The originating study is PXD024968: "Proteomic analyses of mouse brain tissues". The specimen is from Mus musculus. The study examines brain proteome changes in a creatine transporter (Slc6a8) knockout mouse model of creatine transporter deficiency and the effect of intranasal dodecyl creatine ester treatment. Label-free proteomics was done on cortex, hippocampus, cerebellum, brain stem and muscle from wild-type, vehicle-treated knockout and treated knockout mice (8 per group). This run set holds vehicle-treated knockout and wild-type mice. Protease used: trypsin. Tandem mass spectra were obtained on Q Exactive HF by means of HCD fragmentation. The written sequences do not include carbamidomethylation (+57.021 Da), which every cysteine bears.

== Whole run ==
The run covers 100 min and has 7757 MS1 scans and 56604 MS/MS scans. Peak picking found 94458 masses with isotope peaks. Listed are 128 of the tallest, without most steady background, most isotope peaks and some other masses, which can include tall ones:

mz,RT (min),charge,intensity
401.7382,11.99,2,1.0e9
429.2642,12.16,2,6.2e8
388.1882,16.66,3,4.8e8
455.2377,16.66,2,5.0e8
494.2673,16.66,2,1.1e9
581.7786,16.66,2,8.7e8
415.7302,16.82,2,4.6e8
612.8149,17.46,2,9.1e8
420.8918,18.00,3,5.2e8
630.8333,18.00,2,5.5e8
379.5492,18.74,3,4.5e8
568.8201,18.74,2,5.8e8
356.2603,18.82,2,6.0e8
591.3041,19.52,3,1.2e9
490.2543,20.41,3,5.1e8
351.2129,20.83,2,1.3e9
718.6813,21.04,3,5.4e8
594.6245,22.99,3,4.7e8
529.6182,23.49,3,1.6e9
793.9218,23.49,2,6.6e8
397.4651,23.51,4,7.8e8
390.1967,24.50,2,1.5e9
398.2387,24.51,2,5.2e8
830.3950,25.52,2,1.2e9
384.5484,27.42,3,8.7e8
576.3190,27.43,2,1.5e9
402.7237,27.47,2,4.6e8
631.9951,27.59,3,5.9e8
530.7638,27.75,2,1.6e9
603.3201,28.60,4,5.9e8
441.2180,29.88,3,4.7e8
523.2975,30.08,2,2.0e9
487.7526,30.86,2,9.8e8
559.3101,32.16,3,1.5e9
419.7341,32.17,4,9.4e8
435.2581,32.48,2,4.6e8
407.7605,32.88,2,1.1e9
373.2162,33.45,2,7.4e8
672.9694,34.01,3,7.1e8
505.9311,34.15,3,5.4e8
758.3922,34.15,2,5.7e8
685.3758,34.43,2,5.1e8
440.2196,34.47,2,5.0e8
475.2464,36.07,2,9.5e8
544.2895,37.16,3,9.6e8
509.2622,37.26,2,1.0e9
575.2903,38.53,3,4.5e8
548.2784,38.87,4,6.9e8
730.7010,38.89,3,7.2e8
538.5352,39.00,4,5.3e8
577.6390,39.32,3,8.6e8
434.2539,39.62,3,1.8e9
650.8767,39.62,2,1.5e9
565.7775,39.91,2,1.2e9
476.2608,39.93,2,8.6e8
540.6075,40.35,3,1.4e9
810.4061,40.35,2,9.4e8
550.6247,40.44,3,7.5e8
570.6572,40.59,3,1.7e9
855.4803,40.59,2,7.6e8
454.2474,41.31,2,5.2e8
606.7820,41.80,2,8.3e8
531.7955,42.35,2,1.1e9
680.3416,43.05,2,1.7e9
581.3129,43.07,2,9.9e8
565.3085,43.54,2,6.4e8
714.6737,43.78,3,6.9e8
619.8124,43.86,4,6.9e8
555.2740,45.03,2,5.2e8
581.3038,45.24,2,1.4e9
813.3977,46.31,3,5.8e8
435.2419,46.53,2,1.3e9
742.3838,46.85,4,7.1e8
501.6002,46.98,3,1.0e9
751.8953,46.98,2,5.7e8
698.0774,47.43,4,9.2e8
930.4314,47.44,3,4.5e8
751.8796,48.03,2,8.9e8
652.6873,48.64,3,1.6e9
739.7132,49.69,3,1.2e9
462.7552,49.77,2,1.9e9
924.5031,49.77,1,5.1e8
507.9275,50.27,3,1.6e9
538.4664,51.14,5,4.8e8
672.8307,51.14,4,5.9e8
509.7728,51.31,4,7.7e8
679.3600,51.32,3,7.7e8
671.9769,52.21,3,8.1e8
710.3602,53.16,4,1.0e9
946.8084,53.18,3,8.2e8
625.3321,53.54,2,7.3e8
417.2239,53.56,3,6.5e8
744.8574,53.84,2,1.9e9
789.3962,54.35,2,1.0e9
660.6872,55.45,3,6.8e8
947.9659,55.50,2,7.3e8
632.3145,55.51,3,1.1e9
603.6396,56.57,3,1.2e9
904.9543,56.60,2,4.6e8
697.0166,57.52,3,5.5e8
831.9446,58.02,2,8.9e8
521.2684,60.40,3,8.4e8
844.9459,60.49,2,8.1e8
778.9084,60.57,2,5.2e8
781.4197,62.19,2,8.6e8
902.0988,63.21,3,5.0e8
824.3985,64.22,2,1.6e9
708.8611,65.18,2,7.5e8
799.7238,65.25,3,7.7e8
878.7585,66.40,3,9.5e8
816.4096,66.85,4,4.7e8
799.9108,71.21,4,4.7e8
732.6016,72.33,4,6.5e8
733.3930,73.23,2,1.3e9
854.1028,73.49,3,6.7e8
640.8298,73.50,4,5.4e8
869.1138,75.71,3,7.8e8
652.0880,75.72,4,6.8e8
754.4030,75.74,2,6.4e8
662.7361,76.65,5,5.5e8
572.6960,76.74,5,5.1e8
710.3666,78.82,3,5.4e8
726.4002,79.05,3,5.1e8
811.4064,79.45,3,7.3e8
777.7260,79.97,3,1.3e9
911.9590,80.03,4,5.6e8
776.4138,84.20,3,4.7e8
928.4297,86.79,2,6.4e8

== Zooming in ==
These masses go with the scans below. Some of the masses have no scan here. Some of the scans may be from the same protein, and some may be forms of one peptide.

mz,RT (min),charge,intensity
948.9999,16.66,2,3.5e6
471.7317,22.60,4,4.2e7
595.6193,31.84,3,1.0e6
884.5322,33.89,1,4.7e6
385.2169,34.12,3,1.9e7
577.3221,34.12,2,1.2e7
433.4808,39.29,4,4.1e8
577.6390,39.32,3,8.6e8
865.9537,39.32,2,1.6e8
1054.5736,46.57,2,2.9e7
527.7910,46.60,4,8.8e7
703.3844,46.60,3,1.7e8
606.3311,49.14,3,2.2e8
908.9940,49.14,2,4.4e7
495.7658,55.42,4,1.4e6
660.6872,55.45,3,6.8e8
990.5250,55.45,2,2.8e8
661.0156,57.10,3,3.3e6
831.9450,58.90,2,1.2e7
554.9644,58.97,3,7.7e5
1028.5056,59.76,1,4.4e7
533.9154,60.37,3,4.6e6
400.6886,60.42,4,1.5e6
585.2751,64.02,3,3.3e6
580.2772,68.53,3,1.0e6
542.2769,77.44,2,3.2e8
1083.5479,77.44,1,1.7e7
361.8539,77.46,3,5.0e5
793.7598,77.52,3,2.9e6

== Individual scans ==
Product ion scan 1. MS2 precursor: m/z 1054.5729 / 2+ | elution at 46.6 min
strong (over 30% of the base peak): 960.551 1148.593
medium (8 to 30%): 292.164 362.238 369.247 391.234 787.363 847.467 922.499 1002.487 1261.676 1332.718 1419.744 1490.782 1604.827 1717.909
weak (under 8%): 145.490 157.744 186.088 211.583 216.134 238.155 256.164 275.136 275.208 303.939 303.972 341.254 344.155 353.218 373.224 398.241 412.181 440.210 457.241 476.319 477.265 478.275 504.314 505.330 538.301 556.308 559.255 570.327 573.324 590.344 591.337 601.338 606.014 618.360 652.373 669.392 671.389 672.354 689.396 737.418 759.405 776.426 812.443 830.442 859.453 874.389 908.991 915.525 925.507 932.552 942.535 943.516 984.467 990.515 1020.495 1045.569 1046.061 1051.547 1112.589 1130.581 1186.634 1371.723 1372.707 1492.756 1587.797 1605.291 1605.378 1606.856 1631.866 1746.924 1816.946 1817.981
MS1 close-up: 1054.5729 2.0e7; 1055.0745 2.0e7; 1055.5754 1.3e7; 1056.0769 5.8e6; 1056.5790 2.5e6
Peaks accounted for: y2 +KK (275.208), y3 +S (362.238), y4 +D (477.265), y5 +I (590.344), y6 +F (737.418), y8 +GQ (922.499), y9 +E (1051.547), y10 +P (1148.593), y11 +I (1261.676), y12 +A (1332.718), y13 +S (1419.744), y14 +A (1490.782), y15 +N (1604.827), y16 +L (1717.909), y16^2+ (859.453), y17^2+ +V (908.991), b2 +YK (292.164), b3 +V (391.234), b4 +L (504.314), b5 +N (618.360), b6 +A (689.396), b7 +S (776.426), b8 +A (847.467), b9 +I (960.551), b11 +PE (1186.634), b13 +GQ (1371.723), b15 +FI (1631.866), b16 +D (1746.924), y5-NH3 (573.324), y10-H2O (1130.581), y15-NH3 (1587.797), b2-NH3 (275.136), b3-H2O (373.224), b5-NH3 (601.338), b6-H2O (671.389), b7-NH3 (759.405), b8-NH3 (830.442), b9-H2O (942.535), b9-NH3 (943.516), a4 (476.319), a9 (932.552), precursor-H2O^2+ (1045.569), precursor-NH3^2+ (1046.061), int. NA (186.088), int. SK (216.134), int. KVL (341.254), int. NASA (344.155), int. VLNA (398.241), int. PEGQ (412.181)
Matches:
1. YKVLNASAIPEGQFIDSKK (very high)
From: Myosin-4 (Myh4, Q5SX39) (or a close relative)

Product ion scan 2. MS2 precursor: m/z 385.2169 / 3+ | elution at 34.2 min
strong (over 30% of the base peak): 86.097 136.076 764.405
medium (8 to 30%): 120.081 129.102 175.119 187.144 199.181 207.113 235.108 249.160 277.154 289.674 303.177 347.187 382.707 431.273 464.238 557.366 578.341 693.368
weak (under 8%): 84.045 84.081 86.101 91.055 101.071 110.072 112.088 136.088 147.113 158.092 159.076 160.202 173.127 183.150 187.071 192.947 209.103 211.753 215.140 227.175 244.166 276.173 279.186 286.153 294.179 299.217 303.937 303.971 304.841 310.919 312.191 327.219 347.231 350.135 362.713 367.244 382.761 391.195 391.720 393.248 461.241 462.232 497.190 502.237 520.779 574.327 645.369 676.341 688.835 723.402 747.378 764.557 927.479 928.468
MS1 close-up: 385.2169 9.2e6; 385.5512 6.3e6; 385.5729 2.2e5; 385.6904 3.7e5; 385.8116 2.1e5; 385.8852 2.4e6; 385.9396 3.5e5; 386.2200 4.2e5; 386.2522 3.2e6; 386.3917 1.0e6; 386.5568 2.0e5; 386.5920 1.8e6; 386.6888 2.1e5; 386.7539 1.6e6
Peaks accounted for: y1 +R (175.119), y2 +Q (303.177), y3 +K (431.273), y4 +F (578.341), y4^2+ (289.674), y5 +D (693.368), y5^2+ (347.187), y6 +A (764.405), y6^2+ (382.707), y7^2+ +Y (464.238), y8^2+ +L (520.779), b2 +IL (227.175), y1-NH3 (158.092), y2-NH3 (286.153), y5-NH3 (676.341), y6-NH3 (747.378), a2 (199.181), int. AD-CO (159.076), int. AD (187.071), int. YA-CO (207.113), int. YA (235.108), int. LY-CO (249.160), int. FK (276.173), int. LY (277.154), int. YAD (350.135), int. DFK (391.195), int. ADFK (462.232), imm Q-NH3 (84.045), imm K-NH3 (84.081), imm L/I (86.097), imm Q (101.071), imm R-NH3 (112.088), imm F (120.081), imm Y (136.076)
Matches:
1. ILYADFKQR (very high)
From: Myosin-4 (Myh4, Q5SX39) (or a close relative)

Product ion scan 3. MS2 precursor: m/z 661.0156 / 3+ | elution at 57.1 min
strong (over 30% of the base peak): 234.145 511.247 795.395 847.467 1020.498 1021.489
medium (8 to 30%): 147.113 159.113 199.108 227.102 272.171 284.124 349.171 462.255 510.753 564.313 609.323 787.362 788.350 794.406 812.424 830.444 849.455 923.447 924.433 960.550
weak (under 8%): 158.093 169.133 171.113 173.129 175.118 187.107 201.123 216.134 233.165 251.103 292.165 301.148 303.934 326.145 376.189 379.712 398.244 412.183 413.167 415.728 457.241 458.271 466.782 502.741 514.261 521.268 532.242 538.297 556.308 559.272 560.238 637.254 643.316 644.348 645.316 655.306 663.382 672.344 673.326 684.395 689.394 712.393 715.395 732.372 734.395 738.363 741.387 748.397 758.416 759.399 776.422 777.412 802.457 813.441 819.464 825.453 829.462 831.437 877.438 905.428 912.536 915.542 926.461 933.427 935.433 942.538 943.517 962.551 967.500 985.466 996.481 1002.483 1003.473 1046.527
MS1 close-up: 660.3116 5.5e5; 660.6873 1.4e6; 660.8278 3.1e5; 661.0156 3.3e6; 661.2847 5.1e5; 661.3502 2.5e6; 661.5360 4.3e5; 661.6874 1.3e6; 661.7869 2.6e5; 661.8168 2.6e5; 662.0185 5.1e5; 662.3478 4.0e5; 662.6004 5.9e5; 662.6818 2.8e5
Peaks accounted for: y1 +K (147.113), y2 +S (234.145), y3 +D (349.171), y4 +I (462.255), y5 +F (609.323), y7 +GQ (794.406), y8 +E (923.447), y9 +P (1020.498), y9^2+ (510.753), b2 +YK (292.165), b6 (689.394), b8 +SA (847.467), b9 +I (960.550), y2-H2O (216.134), y8-H2O (905.428), y9-H2O (1002.483), y9-NH3 (1003.473), b7-H2O (758.416), b7-NH3 (759.399), b7-H2O^2+ (379.712), b8-H2O (829.462), b8-NH3 (830.444), b8-NH3^2+ (415.728), b9-H2O (942.538), b9-NH3 (943.517), int. PE-CO (199.108), int. PE (227.102), int. PEG (284.124), int. FID (376.189), int. PEGQ (412.183)
Matches:
1. YKVLNASAIPEGQFIDSK with an M+1 precursor (high)
2. YKVLNASAIPEGQ(deam)FIDSK (very low)
From: Myosin-4 (Myh4, Q5SX39) (or a close relative)

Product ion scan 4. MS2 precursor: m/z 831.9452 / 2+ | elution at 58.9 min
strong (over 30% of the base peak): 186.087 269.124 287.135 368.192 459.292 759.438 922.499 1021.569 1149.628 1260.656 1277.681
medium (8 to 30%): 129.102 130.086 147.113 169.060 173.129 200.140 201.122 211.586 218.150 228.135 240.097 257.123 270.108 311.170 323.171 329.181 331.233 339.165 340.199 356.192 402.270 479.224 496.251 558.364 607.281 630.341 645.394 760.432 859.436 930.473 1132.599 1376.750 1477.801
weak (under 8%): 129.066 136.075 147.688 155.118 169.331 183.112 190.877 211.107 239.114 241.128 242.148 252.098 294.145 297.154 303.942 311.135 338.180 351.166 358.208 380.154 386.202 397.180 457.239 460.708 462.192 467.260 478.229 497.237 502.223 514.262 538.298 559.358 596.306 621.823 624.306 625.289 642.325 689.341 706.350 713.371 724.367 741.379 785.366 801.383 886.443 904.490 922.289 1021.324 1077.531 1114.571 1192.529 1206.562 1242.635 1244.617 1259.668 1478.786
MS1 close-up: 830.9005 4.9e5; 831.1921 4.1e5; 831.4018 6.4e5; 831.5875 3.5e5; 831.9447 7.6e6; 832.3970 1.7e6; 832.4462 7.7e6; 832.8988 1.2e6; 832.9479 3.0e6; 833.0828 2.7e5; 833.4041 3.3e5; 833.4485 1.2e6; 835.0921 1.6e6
Peaks accounted for: y1 +K (147.113), y2 +A (218.150), y3 +L (331.233), y4 +A (402.270), y5 +G (459.292), y6 +V (558.364), y7 +S (645.394), y8 +N (759.438), y9 +Y (922.499), y10 +V (1021.569), y11 +Q (1149.628), y12 +Q (1277.681), y13 +V (1376.750), y14 +T (1477.801), b2 +GQ (186.087), b3 +T (287.135), b4 +V (386.202), b5 +Q (514.262), b6 +Q (642.325), y1-H2O (129.102), y1-NH3 (130.086), y2-H2O (200.140), y2-NH3 (201.122), y9-H2O (904.490), y11-NH3 (1132.599), y12-H2O (1259.668), y12-NH3 (1260.656), y12-H2O^2+ (630.341), b2-NH3 (169.060), b3-H2O (269.124), b3-NH3 (270.108), b4-H2O (368.192), b5-H2O (496.251), b5-NH3 (497.237), b6-H2O (624.306), b6-NH3 (625.289), b7-NH3 (724.367), b8-H2O (886.443), a4 (358.208), int. GA (129.066), int. VQ (228.135), int. GAL (242.148), int. QQ (257.123), int. QTV-H2O (311.170), int. QTV (329.181), int. VQQ (356.192), int. QTVQ (457.239), imm Y (136.075)
Matches:
1. GQTVQQVYNSVGALAK (very high)
From: Myosin-4 (Myh4, Q5SX39) (or a close relative)

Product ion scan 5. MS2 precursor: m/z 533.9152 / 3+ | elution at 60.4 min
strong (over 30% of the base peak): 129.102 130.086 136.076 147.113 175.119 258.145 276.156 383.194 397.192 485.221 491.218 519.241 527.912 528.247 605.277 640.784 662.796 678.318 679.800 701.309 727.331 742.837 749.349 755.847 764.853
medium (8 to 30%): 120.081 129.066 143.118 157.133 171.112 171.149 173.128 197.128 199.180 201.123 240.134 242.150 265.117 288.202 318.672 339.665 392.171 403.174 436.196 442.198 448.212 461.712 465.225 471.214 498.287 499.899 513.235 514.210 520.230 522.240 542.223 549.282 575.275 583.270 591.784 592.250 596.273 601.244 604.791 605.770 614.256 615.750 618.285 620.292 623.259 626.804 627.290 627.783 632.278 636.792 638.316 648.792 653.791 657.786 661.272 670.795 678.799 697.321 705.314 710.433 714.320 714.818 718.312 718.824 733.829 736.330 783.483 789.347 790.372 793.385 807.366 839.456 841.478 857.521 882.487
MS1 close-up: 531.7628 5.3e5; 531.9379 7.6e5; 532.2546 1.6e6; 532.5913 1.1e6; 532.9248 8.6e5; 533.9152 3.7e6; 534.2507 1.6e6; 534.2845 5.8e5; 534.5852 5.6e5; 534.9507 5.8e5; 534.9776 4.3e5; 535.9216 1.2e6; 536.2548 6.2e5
Peaks accounted for: y1 +K (147.113), y2 +E (276.156), y5 +MRD (678.318), y5^2+ (339.665), y6 +E (807.366), y10^2+ (623.259), y11^2+ +L (679.800), y13^2+ +GL (764.853), b2 +AG (129.066), b3 +L (242.150), b8 (793.385), b11^2+ +EMR (605.277), b12^2+ +D (662.796), y1-H2O (129.102), y1-NH3 (130.086), y2-H2O (258.145), y6-H2O (789.347), y10-H2O^2+ (614.256), y11-H2O^2+ (670.795), y13-H2O^2+ (755.847), b11-H2O^2+ (596.273), b12-H2O^2+ (653.791), b13-H2O^2+ (718.312), precursor-H2O^3+ (527.912), precursor-NH3^3+ (528.247), int. MRD (403.174)
Matches:
1. AGLLGTLEEMRDEK with a calcium ion in place of two protons (+37.947 Da) (unlocalised) (high)
From: Myosin-4 (Myh4, Q5SX39)

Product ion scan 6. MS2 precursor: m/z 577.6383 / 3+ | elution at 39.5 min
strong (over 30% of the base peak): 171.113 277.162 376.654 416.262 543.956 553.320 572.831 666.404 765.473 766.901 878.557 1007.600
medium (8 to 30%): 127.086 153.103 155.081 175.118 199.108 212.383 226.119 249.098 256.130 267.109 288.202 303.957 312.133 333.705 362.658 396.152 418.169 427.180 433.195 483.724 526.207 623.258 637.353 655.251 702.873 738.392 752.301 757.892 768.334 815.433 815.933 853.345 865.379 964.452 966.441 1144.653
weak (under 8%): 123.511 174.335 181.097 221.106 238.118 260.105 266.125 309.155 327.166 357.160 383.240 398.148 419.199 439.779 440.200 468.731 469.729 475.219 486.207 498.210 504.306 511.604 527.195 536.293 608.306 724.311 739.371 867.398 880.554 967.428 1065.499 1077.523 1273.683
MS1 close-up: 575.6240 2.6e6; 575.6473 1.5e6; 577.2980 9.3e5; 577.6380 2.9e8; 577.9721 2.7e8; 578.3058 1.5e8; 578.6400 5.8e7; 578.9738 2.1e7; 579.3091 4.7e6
Peaks accounted for: y1 +R (175.118), y2 +L (288.202), y3 +Q (416.262), y4 +H (553.320), y4^2+ (277.162), y5 +L (666.404), y5^2+ (333.705), y6 +V (765.473), y6^2+ (383.240), y7 +L (878.557), y7^2+ (439.779), y8 +E (1007.600), y8^2+ (504.306), y9 +H (1144.653), y9^2+ (572.831), y10 +E (1273.683), y10^2+ (637.353), y11^2+ +M (702.873), y12^2+ +A (738.392), y13^2+ +G (766.901), y13^3+ (511.604), y14^2+ +P (815.433), y14^3+ (543.956), b2 +TP (199.108), b3 +G (256.130), b4 +A (327.166), b7 +MEH (724.311), b7^2+ (362.658), b8 +E (853.345), b8^2+ (427.180), b9 +L (966.441), b9^2+ (483.724), b10 +V (1065.499), y4-NH3 (536.293), y13-H2O^2+ (757.892), b2-H2O (181.097), b3-H2O (238.118), b4-H2O (309.155), b5-H2O (440.200), b8-H2O^2+ (418.169), a2 (171.113), int. PG-CO (127.086), int. PG (155.081), int. PGA (226.119), int. EH-H2O (249.098), int. GAM (260.105), int. HQ (266.125), int. EH (267.109), int. PGAM (357.160), int. EHE (396.152), int. MEH (398.148), int. MEHE (527.195), int. PGAMEH (623.258), y14^2+ 13C (815.933)
Matches:
1. TPGAMEHELVLHQLR (very high)
From: Myosin-4 (Myh4, Q5SX39) (or a close relative)

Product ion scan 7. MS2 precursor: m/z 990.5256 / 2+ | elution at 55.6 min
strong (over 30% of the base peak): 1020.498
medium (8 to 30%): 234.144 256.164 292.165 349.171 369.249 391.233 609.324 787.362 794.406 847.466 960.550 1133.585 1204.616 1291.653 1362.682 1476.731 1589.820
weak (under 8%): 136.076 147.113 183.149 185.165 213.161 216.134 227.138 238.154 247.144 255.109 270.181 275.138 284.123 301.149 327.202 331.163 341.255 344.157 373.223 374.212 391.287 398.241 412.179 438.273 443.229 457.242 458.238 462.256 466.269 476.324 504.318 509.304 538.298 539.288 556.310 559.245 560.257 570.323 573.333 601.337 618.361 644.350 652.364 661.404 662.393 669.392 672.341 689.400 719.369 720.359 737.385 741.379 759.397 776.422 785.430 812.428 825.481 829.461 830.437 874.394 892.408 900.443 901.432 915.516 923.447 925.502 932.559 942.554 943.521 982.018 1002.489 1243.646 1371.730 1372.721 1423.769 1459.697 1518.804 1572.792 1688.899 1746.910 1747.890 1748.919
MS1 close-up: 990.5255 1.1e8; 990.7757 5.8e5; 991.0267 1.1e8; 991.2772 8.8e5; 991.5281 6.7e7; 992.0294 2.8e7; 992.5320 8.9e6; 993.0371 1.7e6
Compared with scan 1, this peptide measures about 128.09 Da lighter. Recurring here: that scan's b4, b5, b6, b7, b8, b9, b13 and b16. Moved by the same mass: that scan's y2 to 147.113 (y1 here), y3 to 234.144 (y2 here), y4 to 349.171 (y3 here), y5 to 462.256 (y4 here), y6 to 609.324 (y5 here).
Peaks accounted for: y1 +K (147.113), y2 +S (234.144), y3 +D (349.171), y4 +I (462.256), y5 +F (609.324), y6 +Q (737.385), y7 +G (794.406), y8 +E (923.447), y9 +P (1020.498), y10 +I (1133.585), y11 +A (1204.616), y12 +S (1291.653), y13 +A (1362.682), y14 +N (1476.731), y15 +L (1589.820), y16 +V (1688.899), b2 +YK (292.165), b3 +V (391.233), b4 +L (504.318), b5 +N (618.361), b6 +A (689.400), b7 +S (776.422), b8 +A (847.466), b9 +I (960.550), b13 (1371.730), b14 +F (1518.804), b16 +ID (1746.910), y2-H2O (216.134), y3-H2O (331.163), y6-H2O (719.369), y6-NH3 (720.359), y9-H2O (1002.489), y14-NH3 (1459.697), y15-NH3 (1572.792), b2-NH3 (275.138), b3-H2O (373.223), b3-NH3 (374.212), b5-NH3 (601.337), b7-NH3 (759.397), b8-H2O (829.461), b8-NH3 (830.437), b9-NH3 (943.521), a4 (476.324), a6 (661.404), a9 (932.559), precursor-NH3^2+ (982.018), int. VL-CO (185.165), int. VL (213.161), int. PEG (284.123), int. VLN (327.202), int. KVL (341.255), int. NASA (344.157), int. VLNA (398.241), imm Y (136.076)
Matches:
1. YKVLNASAIPEGQFIDSK (very high)
From: Myosin-4 (Myh4, Q5SX39) (or a close relative)

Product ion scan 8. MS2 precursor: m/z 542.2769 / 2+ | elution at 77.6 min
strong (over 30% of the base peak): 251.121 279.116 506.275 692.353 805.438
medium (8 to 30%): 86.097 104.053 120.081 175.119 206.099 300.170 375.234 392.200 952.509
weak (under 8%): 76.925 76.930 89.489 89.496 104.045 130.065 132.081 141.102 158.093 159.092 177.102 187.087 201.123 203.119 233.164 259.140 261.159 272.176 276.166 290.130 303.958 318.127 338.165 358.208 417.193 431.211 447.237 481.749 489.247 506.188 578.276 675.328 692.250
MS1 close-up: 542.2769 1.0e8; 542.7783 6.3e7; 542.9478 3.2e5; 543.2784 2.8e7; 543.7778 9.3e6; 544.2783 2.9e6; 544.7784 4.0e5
Peaks accounted for: y1 +R (175.119), y2 +T (276.166), y3 +V (375.234), y4 +M (506.275), y5 +W (692.353), y6 +L (805.438), y7 +F (952.509), b2 +MF (279.116), b3 +L (392.200), b4 +W (578.276), y1-NH3 (158.093), y2-NH3 (259.140), y3-NH3 (358.208), y4-NH3 (489.247), y5-NH3 (675.328), y5-NH3^2+ (338.165), a2 (251.121), int. VT (201.123), int. FL-CO (233.164), int. FL (261.159), int. LW-CO (272.176), int. WM-CO (290.130), int. LW (300.170), int. WM (318.127), int. WMV (417.193), int. LWM (431.211), int. FLW (447.237), imm L/I (86.097), imm M (104.053), imm F (120.081), imm W (159.092)
Matches:
1. MFLWMVTR (very high)
From: Myosin-4 (Myh4, Q5SX39) (or a close relative)

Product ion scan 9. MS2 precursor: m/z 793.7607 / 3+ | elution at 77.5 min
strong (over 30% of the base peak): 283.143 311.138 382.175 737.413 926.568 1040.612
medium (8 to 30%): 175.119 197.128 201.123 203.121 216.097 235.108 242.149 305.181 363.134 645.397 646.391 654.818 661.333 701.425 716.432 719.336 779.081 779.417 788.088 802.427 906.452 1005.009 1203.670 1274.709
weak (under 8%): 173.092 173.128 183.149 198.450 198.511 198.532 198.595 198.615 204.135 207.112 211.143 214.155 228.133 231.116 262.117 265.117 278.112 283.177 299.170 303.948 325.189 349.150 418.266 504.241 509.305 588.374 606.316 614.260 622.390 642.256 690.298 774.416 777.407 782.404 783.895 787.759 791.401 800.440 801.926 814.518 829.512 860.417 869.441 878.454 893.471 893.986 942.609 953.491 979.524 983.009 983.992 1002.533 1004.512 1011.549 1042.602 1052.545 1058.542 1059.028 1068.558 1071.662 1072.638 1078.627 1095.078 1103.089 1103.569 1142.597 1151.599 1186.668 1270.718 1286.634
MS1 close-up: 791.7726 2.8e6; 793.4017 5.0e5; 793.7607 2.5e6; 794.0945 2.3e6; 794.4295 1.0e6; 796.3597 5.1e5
Peaks accounted for: y1 +R (175.119), y6 (701.425), y7 +L (814.518), y8 +K (942.609), y9 +E (1071.662), y10 +D (1186.668), y12^2+ +MR (737.413), y13^2+ +E (801.926), b3 +AGL (242.149), b8 (777.407), b9 +E (906.452), b12^2+ +MRD (654.818), b13^2+ +E (719.336), b19^2+ (1052.545), b20^2+ +T (1103.089), y17-NH3^2+ (1004.512), a3 (214.155), a9 (878.454), precursor-H2O^3+ (787.759), precursor-NH3^3+ (788.088), y13^2+ 13C (802.427), y17-NH3^2+ 13C (1005.009)
Matches:
1. AGLLGTLEEMRDEKLAQLITR plus a sodium ion in place of a proton (+21.982 Da), site not determined (high)
From: Myosin-4 (Myh4, Q5SX39)

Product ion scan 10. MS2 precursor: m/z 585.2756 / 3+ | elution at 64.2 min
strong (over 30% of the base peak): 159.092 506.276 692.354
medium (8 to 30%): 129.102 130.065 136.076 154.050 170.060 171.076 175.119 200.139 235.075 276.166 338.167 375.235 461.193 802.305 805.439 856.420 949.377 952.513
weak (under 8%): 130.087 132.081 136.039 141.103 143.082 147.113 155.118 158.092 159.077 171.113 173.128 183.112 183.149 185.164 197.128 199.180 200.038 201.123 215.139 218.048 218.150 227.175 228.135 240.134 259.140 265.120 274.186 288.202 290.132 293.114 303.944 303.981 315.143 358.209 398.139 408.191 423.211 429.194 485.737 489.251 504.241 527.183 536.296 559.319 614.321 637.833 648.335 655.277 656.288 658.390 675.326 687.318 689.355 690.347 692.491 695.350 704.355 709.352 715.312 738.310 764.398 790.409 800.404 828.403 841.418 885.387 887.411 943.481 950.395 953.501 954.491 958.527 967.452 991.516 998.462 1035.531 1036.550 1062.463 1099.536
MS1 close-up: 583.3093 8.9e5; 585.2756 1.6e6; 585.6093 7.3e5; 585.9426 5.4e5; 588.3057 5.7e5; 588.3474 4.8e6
Compared with scan 8, the neutral mass is about 670.27 Da heavier. Recurring here: that scan's y1, y2, y3, y4, y5, y6 and y7. Shifted by that mass: scan 8's b2 to 949.377 (b7 here), b3 to 1062.463 (b8 here).
Peaks accounted for: y1 +R (175.119), y2 +T (276.166), y3 +V (375.235), y4 +M (506.276), y5 +W (692.354), y6 +L (805.439), y7 +F (952.513), y8 +M(ox) (1099.536), y9^2+ +K (614.321), b2 +SM(ox) (235.075), b3 +Y (398.139), b4 +E (527.183), b5 +K (655.277), b6 +M(ox) (802.305), b7 +F (949.377), b8 +L (1062.463), y1-NH3 (158.092), y2-NH3 (259.140), y3-NH3 (358.209), y4-NH3 (489.251), y5-NH3 (675.326), y5-NH3^2+ (338.167), b2-CH4SO (171.076), b6-CH4SO (738.310), b7-CH4SO (885.387), b8-CH4SO (998.462), int. VT-CO (173.128), int. VT-H2O (183.112), int. VT (201.123), int. YE-CO (265.120), int. YE (293.114), imm Y (136.076), imm W (159.092)
Matches:
1. SM(ox)YEKM(ox)FLWMVTR (very high)
From: Myosin-4 (Myh4, Q5SX39)

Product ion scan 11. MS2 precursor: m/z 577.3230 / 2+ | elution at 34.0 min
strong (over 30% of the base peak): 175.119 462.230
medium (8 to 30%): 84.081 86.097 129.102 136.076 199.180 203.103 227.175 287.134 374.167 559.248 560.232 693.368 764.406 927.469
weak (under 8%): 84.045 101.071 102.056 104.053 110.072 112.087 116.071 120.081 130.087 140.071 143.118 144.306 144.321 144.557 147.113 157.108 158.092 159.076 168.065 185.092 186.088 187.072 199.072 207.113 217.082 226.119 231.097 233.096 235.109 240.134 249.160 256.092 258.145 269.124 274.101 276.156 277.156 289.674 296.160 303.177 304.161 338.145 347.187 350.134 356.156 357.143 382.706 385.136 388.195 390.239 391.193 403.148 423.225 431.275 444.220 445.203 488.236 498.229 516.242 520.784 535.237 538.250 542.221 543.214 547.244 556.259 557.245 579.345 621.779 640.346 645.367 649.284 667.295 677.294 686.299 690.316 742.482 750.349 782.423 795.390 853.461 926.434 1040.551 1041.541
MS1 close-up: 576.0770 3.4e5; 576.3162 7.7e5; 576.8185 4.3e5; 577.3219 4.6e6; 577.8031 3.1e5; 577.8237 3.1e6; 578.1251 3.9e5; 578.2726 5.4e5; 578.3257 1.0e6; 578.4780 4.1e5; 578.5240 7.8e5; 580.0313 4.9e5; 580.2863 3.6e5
The same neutral mass as scan 2, at another charge and at about the same time. Shared peaks include scan 2's y2, y3, y4^2+, y5, y5^2+, y6, y6^2+ and y8^2+.
Peaks accounted for: y1 +R (175.119), y2 +Q (303.177), y3 +K (431.275), y4^2+ +F (289.674), y5 +D (693.368), y5^2+ (347.187), y6 +A (764.406), y6^2+ (382.706), y7 +Y (927.469), y8 +L (1040.551), y8^2+ (520.784), b2 +IL (227.175), b3 +Y (390.239), y1-H2O (157.108), y1-NH3 (158.092), a2 (199.180), int. YAD (350.134), imm Q-NH3 (84.045), imm K-NH3 (84.081), imm L/I (86.097), imm Q (101.071), imm R-NH3 (112.087), imm F (120.081), imm Y (136.076)
Matches:
1. ILYADFKQR (very high)
From: Myosin-4 (Myh4, Q5SX39) (or a close relative)

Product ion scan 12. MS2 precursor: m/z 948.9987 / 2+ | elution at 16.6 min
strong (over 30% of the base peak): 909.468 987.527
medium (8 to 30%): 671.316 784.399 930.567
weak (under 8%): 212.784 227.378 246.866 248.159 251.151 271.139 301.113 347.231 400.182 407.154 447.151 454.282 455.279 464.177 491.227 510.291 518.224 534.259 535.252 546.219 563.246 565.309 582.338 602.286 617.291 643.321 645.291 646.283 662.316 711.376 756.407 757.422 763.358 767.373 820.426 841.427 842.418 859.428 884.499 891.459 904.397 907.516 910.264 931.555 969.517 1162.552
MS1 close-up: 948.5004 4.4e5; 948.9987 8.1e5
Peaks accounted for: y2 +TK (248.159), y3 +V (347.231), y4 +Y (510.291), y8 (909.468), y8-H2O (891.459), b7-H2O (842.418), b13-NH3^2+ (767.373), int. VGN (271.139), int. GNE (301.113), int. VGNE (400.182), int. NEY (407.154), int. GNEY (464.177)
Matches:
1. ALCYPRVKVGNEYVTK (high)
From: Myosin-4 (Myh4, Q5SX39) (or a close relative)

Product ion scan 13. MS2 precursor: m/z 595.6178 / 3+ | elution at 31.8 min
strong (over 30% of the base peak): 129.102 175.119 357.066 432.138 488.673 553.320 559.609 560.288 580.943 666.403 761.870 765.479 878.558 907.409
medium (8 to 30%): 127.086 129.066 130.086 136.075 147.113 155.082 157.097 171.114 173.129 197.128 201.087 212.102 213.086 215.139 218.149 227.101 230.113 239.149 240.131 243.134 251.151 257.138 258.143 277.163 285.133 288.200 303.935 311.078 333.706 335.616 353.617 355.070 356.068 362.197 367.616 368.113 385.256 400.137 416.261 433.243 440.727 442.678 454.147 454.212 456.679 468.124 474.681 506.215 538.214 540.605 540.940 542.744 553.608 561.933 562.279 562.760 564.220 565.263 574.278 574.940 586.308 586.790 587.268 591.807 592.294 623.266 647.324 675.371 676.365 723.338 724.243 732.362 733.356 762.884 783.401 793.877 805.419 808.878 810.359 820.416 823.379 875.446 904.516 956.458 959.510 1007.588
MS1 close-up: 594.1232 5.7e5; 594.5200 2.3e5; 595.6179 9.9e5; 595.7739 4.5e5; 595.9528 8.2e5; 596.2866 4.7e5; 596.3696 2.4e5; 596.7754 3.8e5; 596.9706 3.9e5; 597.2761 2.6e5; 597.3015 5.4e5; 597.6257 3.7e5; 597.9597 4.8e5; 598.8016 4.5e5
Compared with scan 6, the neutral mass is about 53.94 Da heavier. The peaks in common include that scan's y2, y3, y4, y4^2+, y5, y5^2+, y6 and y7. Moved by the same mass, divided by the ion's charge: scan 6's b8^2+ to 454.147, y13^2+ to 793.877, y14^3+ to 561.933.
Peaks accounted for: y1 +R (175.119), y2 +L (288.200), y3 +Q (416.261), y4 +H (553.320), y4^2+ (277.163), y5 +L (666.403), y5^2+ (333.706), y6 +V (765.479), y7 +L (878.558), y9^2+ +HE(ca) (591.807), y13^2+ (793.877), y14^3+ +P (561.933), b8^2+ (454.147), y10-H2O^2+ (647.324), y13-CH4SO^2+ (761.870), a2 (171.114)
Matches:
1. TPGAM(ox)EHELVLHQLR plus a calcium ion in place of two protons (+37.947 Da), site not determined (high)
From: Myosin-4 (Myh4, Q5SX39) (or a close relative)

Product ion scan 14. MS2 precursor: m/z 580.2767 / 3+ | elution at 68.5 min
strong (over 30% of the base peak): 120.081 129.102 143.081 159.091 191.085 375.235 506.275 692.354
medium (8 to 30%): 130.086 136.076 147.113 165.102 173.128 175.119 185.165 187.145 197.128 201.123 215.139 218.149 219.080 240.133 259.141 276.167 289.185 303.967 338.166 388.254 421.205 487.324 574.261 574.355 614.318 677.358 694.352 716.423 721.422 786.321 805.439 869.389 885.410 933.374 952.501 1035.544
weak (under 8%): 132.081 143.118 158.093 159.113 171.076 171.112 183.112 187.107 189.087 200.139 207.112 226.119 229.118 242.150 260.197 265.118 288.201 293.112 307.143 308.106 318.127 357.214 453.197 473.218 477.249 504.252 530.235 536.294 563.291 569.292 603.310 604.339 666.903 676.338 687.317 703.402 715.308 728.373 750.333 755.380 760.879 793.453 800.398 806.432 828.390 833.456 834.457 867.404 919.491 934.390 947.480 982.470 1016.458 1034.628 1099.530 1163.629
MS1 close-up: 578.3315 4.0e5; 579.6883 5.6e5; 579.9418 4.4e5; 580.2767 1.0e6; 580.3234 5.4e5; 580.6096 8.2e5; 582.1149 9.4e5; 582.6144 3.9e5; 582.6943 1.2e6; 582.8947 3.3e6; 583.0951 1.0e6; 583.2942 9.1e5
Peaks accounted for: y1 +R (175.119), y2 +T (276.167), y3 +V (375.235), y4 +M (506.275), y5 +W (692.354), y6 +L (805.439), y7 +F (952.501), y8 +M(ox) (1099.530), y9^2+ +K (614.318), b2 +SM (219.080), b6 (786.321), b7 +F (933.374), y1-NH3 (158.093), y2-NH3 (259.141), y5-NH3^2+ (338.166), y8-CH4SO (1035.544), b7-CH4SO (869.389), b8-CH4SO (982.470), a2 (191.085), precursor-NH3^3+ (574.261), int. VT-CO (173.128), int. VT-H2O (183.112), int. VT (201.123), int. YE-CO (265.118), int. YE (293.112), int. WM (318.127), int. YEK (421.205), int. KM(ox)FL (536.294), imm F (120.081), imm Y (136.076), imm W (159.091)
Matches:
1. SMYEKM(ox)FLWMVTR with an M+1 precursor (very high)
From: Myosin-4 (Myh4, Q5SX39)

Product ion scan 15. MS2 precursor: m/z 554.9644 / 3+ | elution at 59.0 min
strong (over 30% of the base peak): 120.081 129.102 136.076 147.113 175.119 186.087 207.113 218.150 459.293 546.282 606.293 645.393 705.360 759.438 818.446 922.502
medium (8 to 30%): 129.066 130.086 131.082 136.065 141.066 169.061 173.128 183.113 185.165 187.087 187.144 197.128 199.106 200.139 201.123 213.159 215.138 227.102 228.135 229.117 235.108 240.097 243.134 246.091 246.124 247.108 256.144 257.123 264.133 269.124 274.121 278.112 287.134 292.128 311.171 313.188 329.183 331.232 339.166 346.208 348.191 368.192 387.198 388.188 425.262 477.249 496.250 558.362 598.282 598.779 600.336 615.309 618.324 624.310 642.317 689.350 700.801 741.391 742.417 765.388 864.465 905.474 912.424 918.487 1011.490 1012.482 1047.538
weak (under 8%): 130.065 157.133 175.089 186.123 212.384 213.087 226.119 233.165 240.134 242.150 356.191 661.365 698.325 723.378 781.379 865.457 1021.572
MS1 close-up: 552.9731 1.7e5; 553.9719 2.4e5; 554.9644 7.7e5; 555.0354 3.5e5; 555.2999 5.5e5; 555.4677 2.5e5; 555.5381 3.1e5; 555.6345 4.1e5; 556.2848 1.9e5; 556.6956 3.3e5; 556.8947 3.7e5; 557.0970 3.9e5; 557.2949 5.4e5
Same neutral mass as scan 4, at another charge and at about the same time. Recurring here: that scan's y2, y3, y5, y6, y7, y8, y9 and y10.
Peaks accounted for: y1 +K (147.113), y2 +A (218.150), y3 +L (331.232), y5 +GA (459.293), y6 +V (558.362), y7 +S (645.393), y8 +N (759.438), y9 +Y (922.502), y10 +V (1021.572), b2 +GQ (186.087), b3 +T (287.134), b6 +VQQ (642.317), b7 +V (741.391), y1-H2O (129.102), y1-NH3 (130.086), y2-H2O (200.139), y2-NH3 (201.123), y8-NH3 (742.417), y9-NH3 (905.474), b2-NH3 (169.061), b3-H2O (269.124), b4-H2O (368.192), b5-H2O (496.250), b6-H2O (624.310), b7-H2O (723.378), int. VGA (228.135), int. GAL (242.150), int. QTV-H2O (311.171), int. GALA (313.188), int. QTV (329.183), int. VQQ (356.191), imm Y (136.076)
Matches:
1. GQTVQQVYNSVGALAK (very high)
From: Myosin-4 (Myh4, Q5SX39) (or a close relative)

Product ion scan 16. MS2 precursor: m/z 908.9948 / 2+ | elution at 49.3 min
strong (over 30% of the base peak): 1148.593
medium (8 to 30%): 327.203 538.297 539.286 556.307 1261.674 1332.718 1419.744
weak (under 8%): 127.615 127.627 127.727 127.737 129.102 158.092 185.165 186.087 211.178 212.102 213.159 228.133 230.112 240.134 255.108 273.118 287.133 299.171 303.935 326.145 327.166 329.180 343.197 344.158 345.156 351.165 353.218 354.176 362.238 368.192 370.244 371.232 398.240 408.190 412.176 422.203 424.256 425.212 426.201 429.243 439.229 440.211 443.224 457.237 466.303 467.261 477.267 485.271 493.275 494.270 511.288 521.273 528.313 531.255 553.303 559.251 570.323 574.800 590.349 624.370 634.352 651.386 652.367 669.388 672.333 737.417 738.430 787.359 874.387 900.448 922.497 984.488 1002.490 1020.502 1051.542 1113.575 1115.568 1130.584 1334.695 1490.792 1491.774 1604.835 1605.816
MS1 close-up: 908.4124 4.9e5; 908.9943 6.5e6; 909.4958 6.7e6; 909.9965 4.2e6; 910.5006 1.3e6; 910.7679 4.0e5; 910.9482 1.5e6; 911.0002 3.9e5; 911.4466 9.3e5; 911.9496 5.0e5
Compared with scan 1, this peptide measures about 291.16 Da lighter. The peaks in common include scan 1's y8, y9, y10, y11, y12, y13, y14 and y15. Shifted by that mass: that scan's b4 to 213.159 (b2 here), b5 to 327.203 (b3 here), b6 to 398.240 (b4 here), b7 to 485.271 (b5 here), b8 to 556.307 (b6 here).
Peaks accounted for: y3 +SKK (362.238), y4 +D (477.267), y5 +I (590.349), y6 +F (737.417), y8 +GQ (922.497), y9 +E (1051.542), y10 +P (1148.593), y10^2+ (574.800), y11 +I (1261.674), y12 +A (1332.718), y13 +S (1419.744), y14 +A (1490.792), y15 +N (1604.835), b2 +VL (213.159), b3 +N (327.203), b4 +A (398.240), b5 +S (485.271), b6 +A (556.307), b7 +I (669.388), y1-H2O (129.102), y10-H2O (1130.584), b5-H2O (467.261), b6-H2O (538.297), b6-NH3 (539.286), b7-H2O (651.386), b7-NH3 (652.367), a2 (185.165), a4 (370.244), a6 (528.313), int. NA-CO (158.092), int. NA (186.087), int. ASA-H2O (212.102), int. LN (228.133), int. ASA (230.112), int. NAS-H2O (255.108), int. NAS (273.118), int. LNA (299.171), int. ASAI (343.197), int. NASA (344.158), int. PEGQF (559.251), int. PEGQFI (672.333)
Matches:
1. VLNASAIPEGQFIDSKK (very high)
From: Myosin-4 (Myh4, Q5SX39) (or a close relative)

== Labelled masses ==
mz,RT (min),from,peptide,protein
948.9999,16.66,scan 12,ALCYPRVKVGNEYVTK,Myh4 (or a close relative)
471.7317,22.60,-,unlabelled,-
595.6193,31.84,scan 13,TPGAM(ox)EHELVLHQLR + a calcium ion in place of two protons (+37.947 Da) (site open),Myh4 (or a close relative)
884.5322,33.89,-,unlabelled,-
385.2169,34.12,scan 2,ILYADFKQR,Myh4 (or a close relative)
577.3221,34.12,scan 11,ILYADFKQR,Myh4 (or a close relative)
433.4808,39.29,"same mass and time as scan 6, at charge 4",TPGAMEHELVLHQLR,Myh4 (or a close relative)
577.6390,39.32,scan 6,TPGAMEHELVLHQLR,Myh4 (or a close relative)
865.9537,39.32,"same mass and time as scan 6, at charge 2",TPGAMEHELVLHQLR,Myh4 (or a close relative)
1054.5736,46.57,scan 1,YKVLNASAIPEGQFIDSKK,Myh4 (or a close relative)
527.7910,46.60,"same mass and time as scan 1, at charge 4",YKVLNASAIPEGQFIDSKK,Myh4 (or a close relative)
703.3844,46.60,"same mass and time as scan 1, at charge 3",YKVLNASAIPEGQFIDSKK,Myh4 (or a close relative)
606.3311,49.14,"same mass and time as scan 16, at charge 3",VLNASAIPEGQFIDSKK,Myh4 (or a close relative)
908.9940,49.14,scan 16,VLNASAIPEGQFIDSKK,Myh4 (or a close relative)
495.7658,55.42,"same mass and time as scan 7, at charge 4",YKVLNASAIPEGQFIDSK,Myh4 (or a close relative)
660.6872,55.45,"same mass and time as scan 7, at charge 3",YKVLNASAIPEGQFIDSK,Myh4 (or a close relative)
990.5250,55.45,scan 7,YKVLNASAIPEGQFIDSK,Myh4 (or a close relative)
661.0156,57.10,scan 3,YKVLNASAIPEGQFIDSK with an M+1 precursor,Myh4 (or a close relative)
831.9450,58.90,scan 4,GQTVQQVYNSVGALAK,Myh4 (or a close relative)
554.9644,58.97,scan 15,GQTVQQVYNSVGALAK,Myh4 (or a close relative)
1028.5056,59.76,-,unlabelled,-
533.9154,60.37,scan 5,"AGLLGTLEEMRDEK, carrying a calcium ion in place of two protons (+37.947 Da) at an undetermined site",Myh4
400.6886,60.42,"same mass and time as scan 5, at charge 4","AGLLGTLEEMRDEK plus a calcium ion in place of two protons (+37.947 Da), site not determined",Myh4
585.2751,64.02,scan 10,SM(ox)YEKM(ox)FLWMVTR,Myh4
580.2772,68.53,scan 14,SMYEKM(ox)FLWMVTR with an M+1 precursor,Myh4
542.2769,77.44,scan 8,MFLWMVTR,Myh4 (or a close relative)
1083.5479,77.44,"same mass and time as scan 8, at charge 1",MFLWMVTR,Myh4 (or a close relative)
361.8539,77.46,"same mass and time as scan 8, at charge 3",MFLWMVTR,Myh4 (or a close relative)
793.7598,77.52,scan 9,"AGLLGTLEEMRDEKLAQLITR, carrying a sodium ion in place of a proton (+21.982 Da) at an undetermined site",Myh4

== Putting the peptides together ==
- Scans 1, 2, 3, 4, 5, 6, 7, 8, 9, 10, 11, 12, 13, 14, 15 and 16: 11 peptides of Myosin-4 (Myh4, Q5SX39). These scans cover residues 401-445, 684-698, 717-744 and 771-791 of its 1939 residues. 8 of the peptides could also come from a close relative.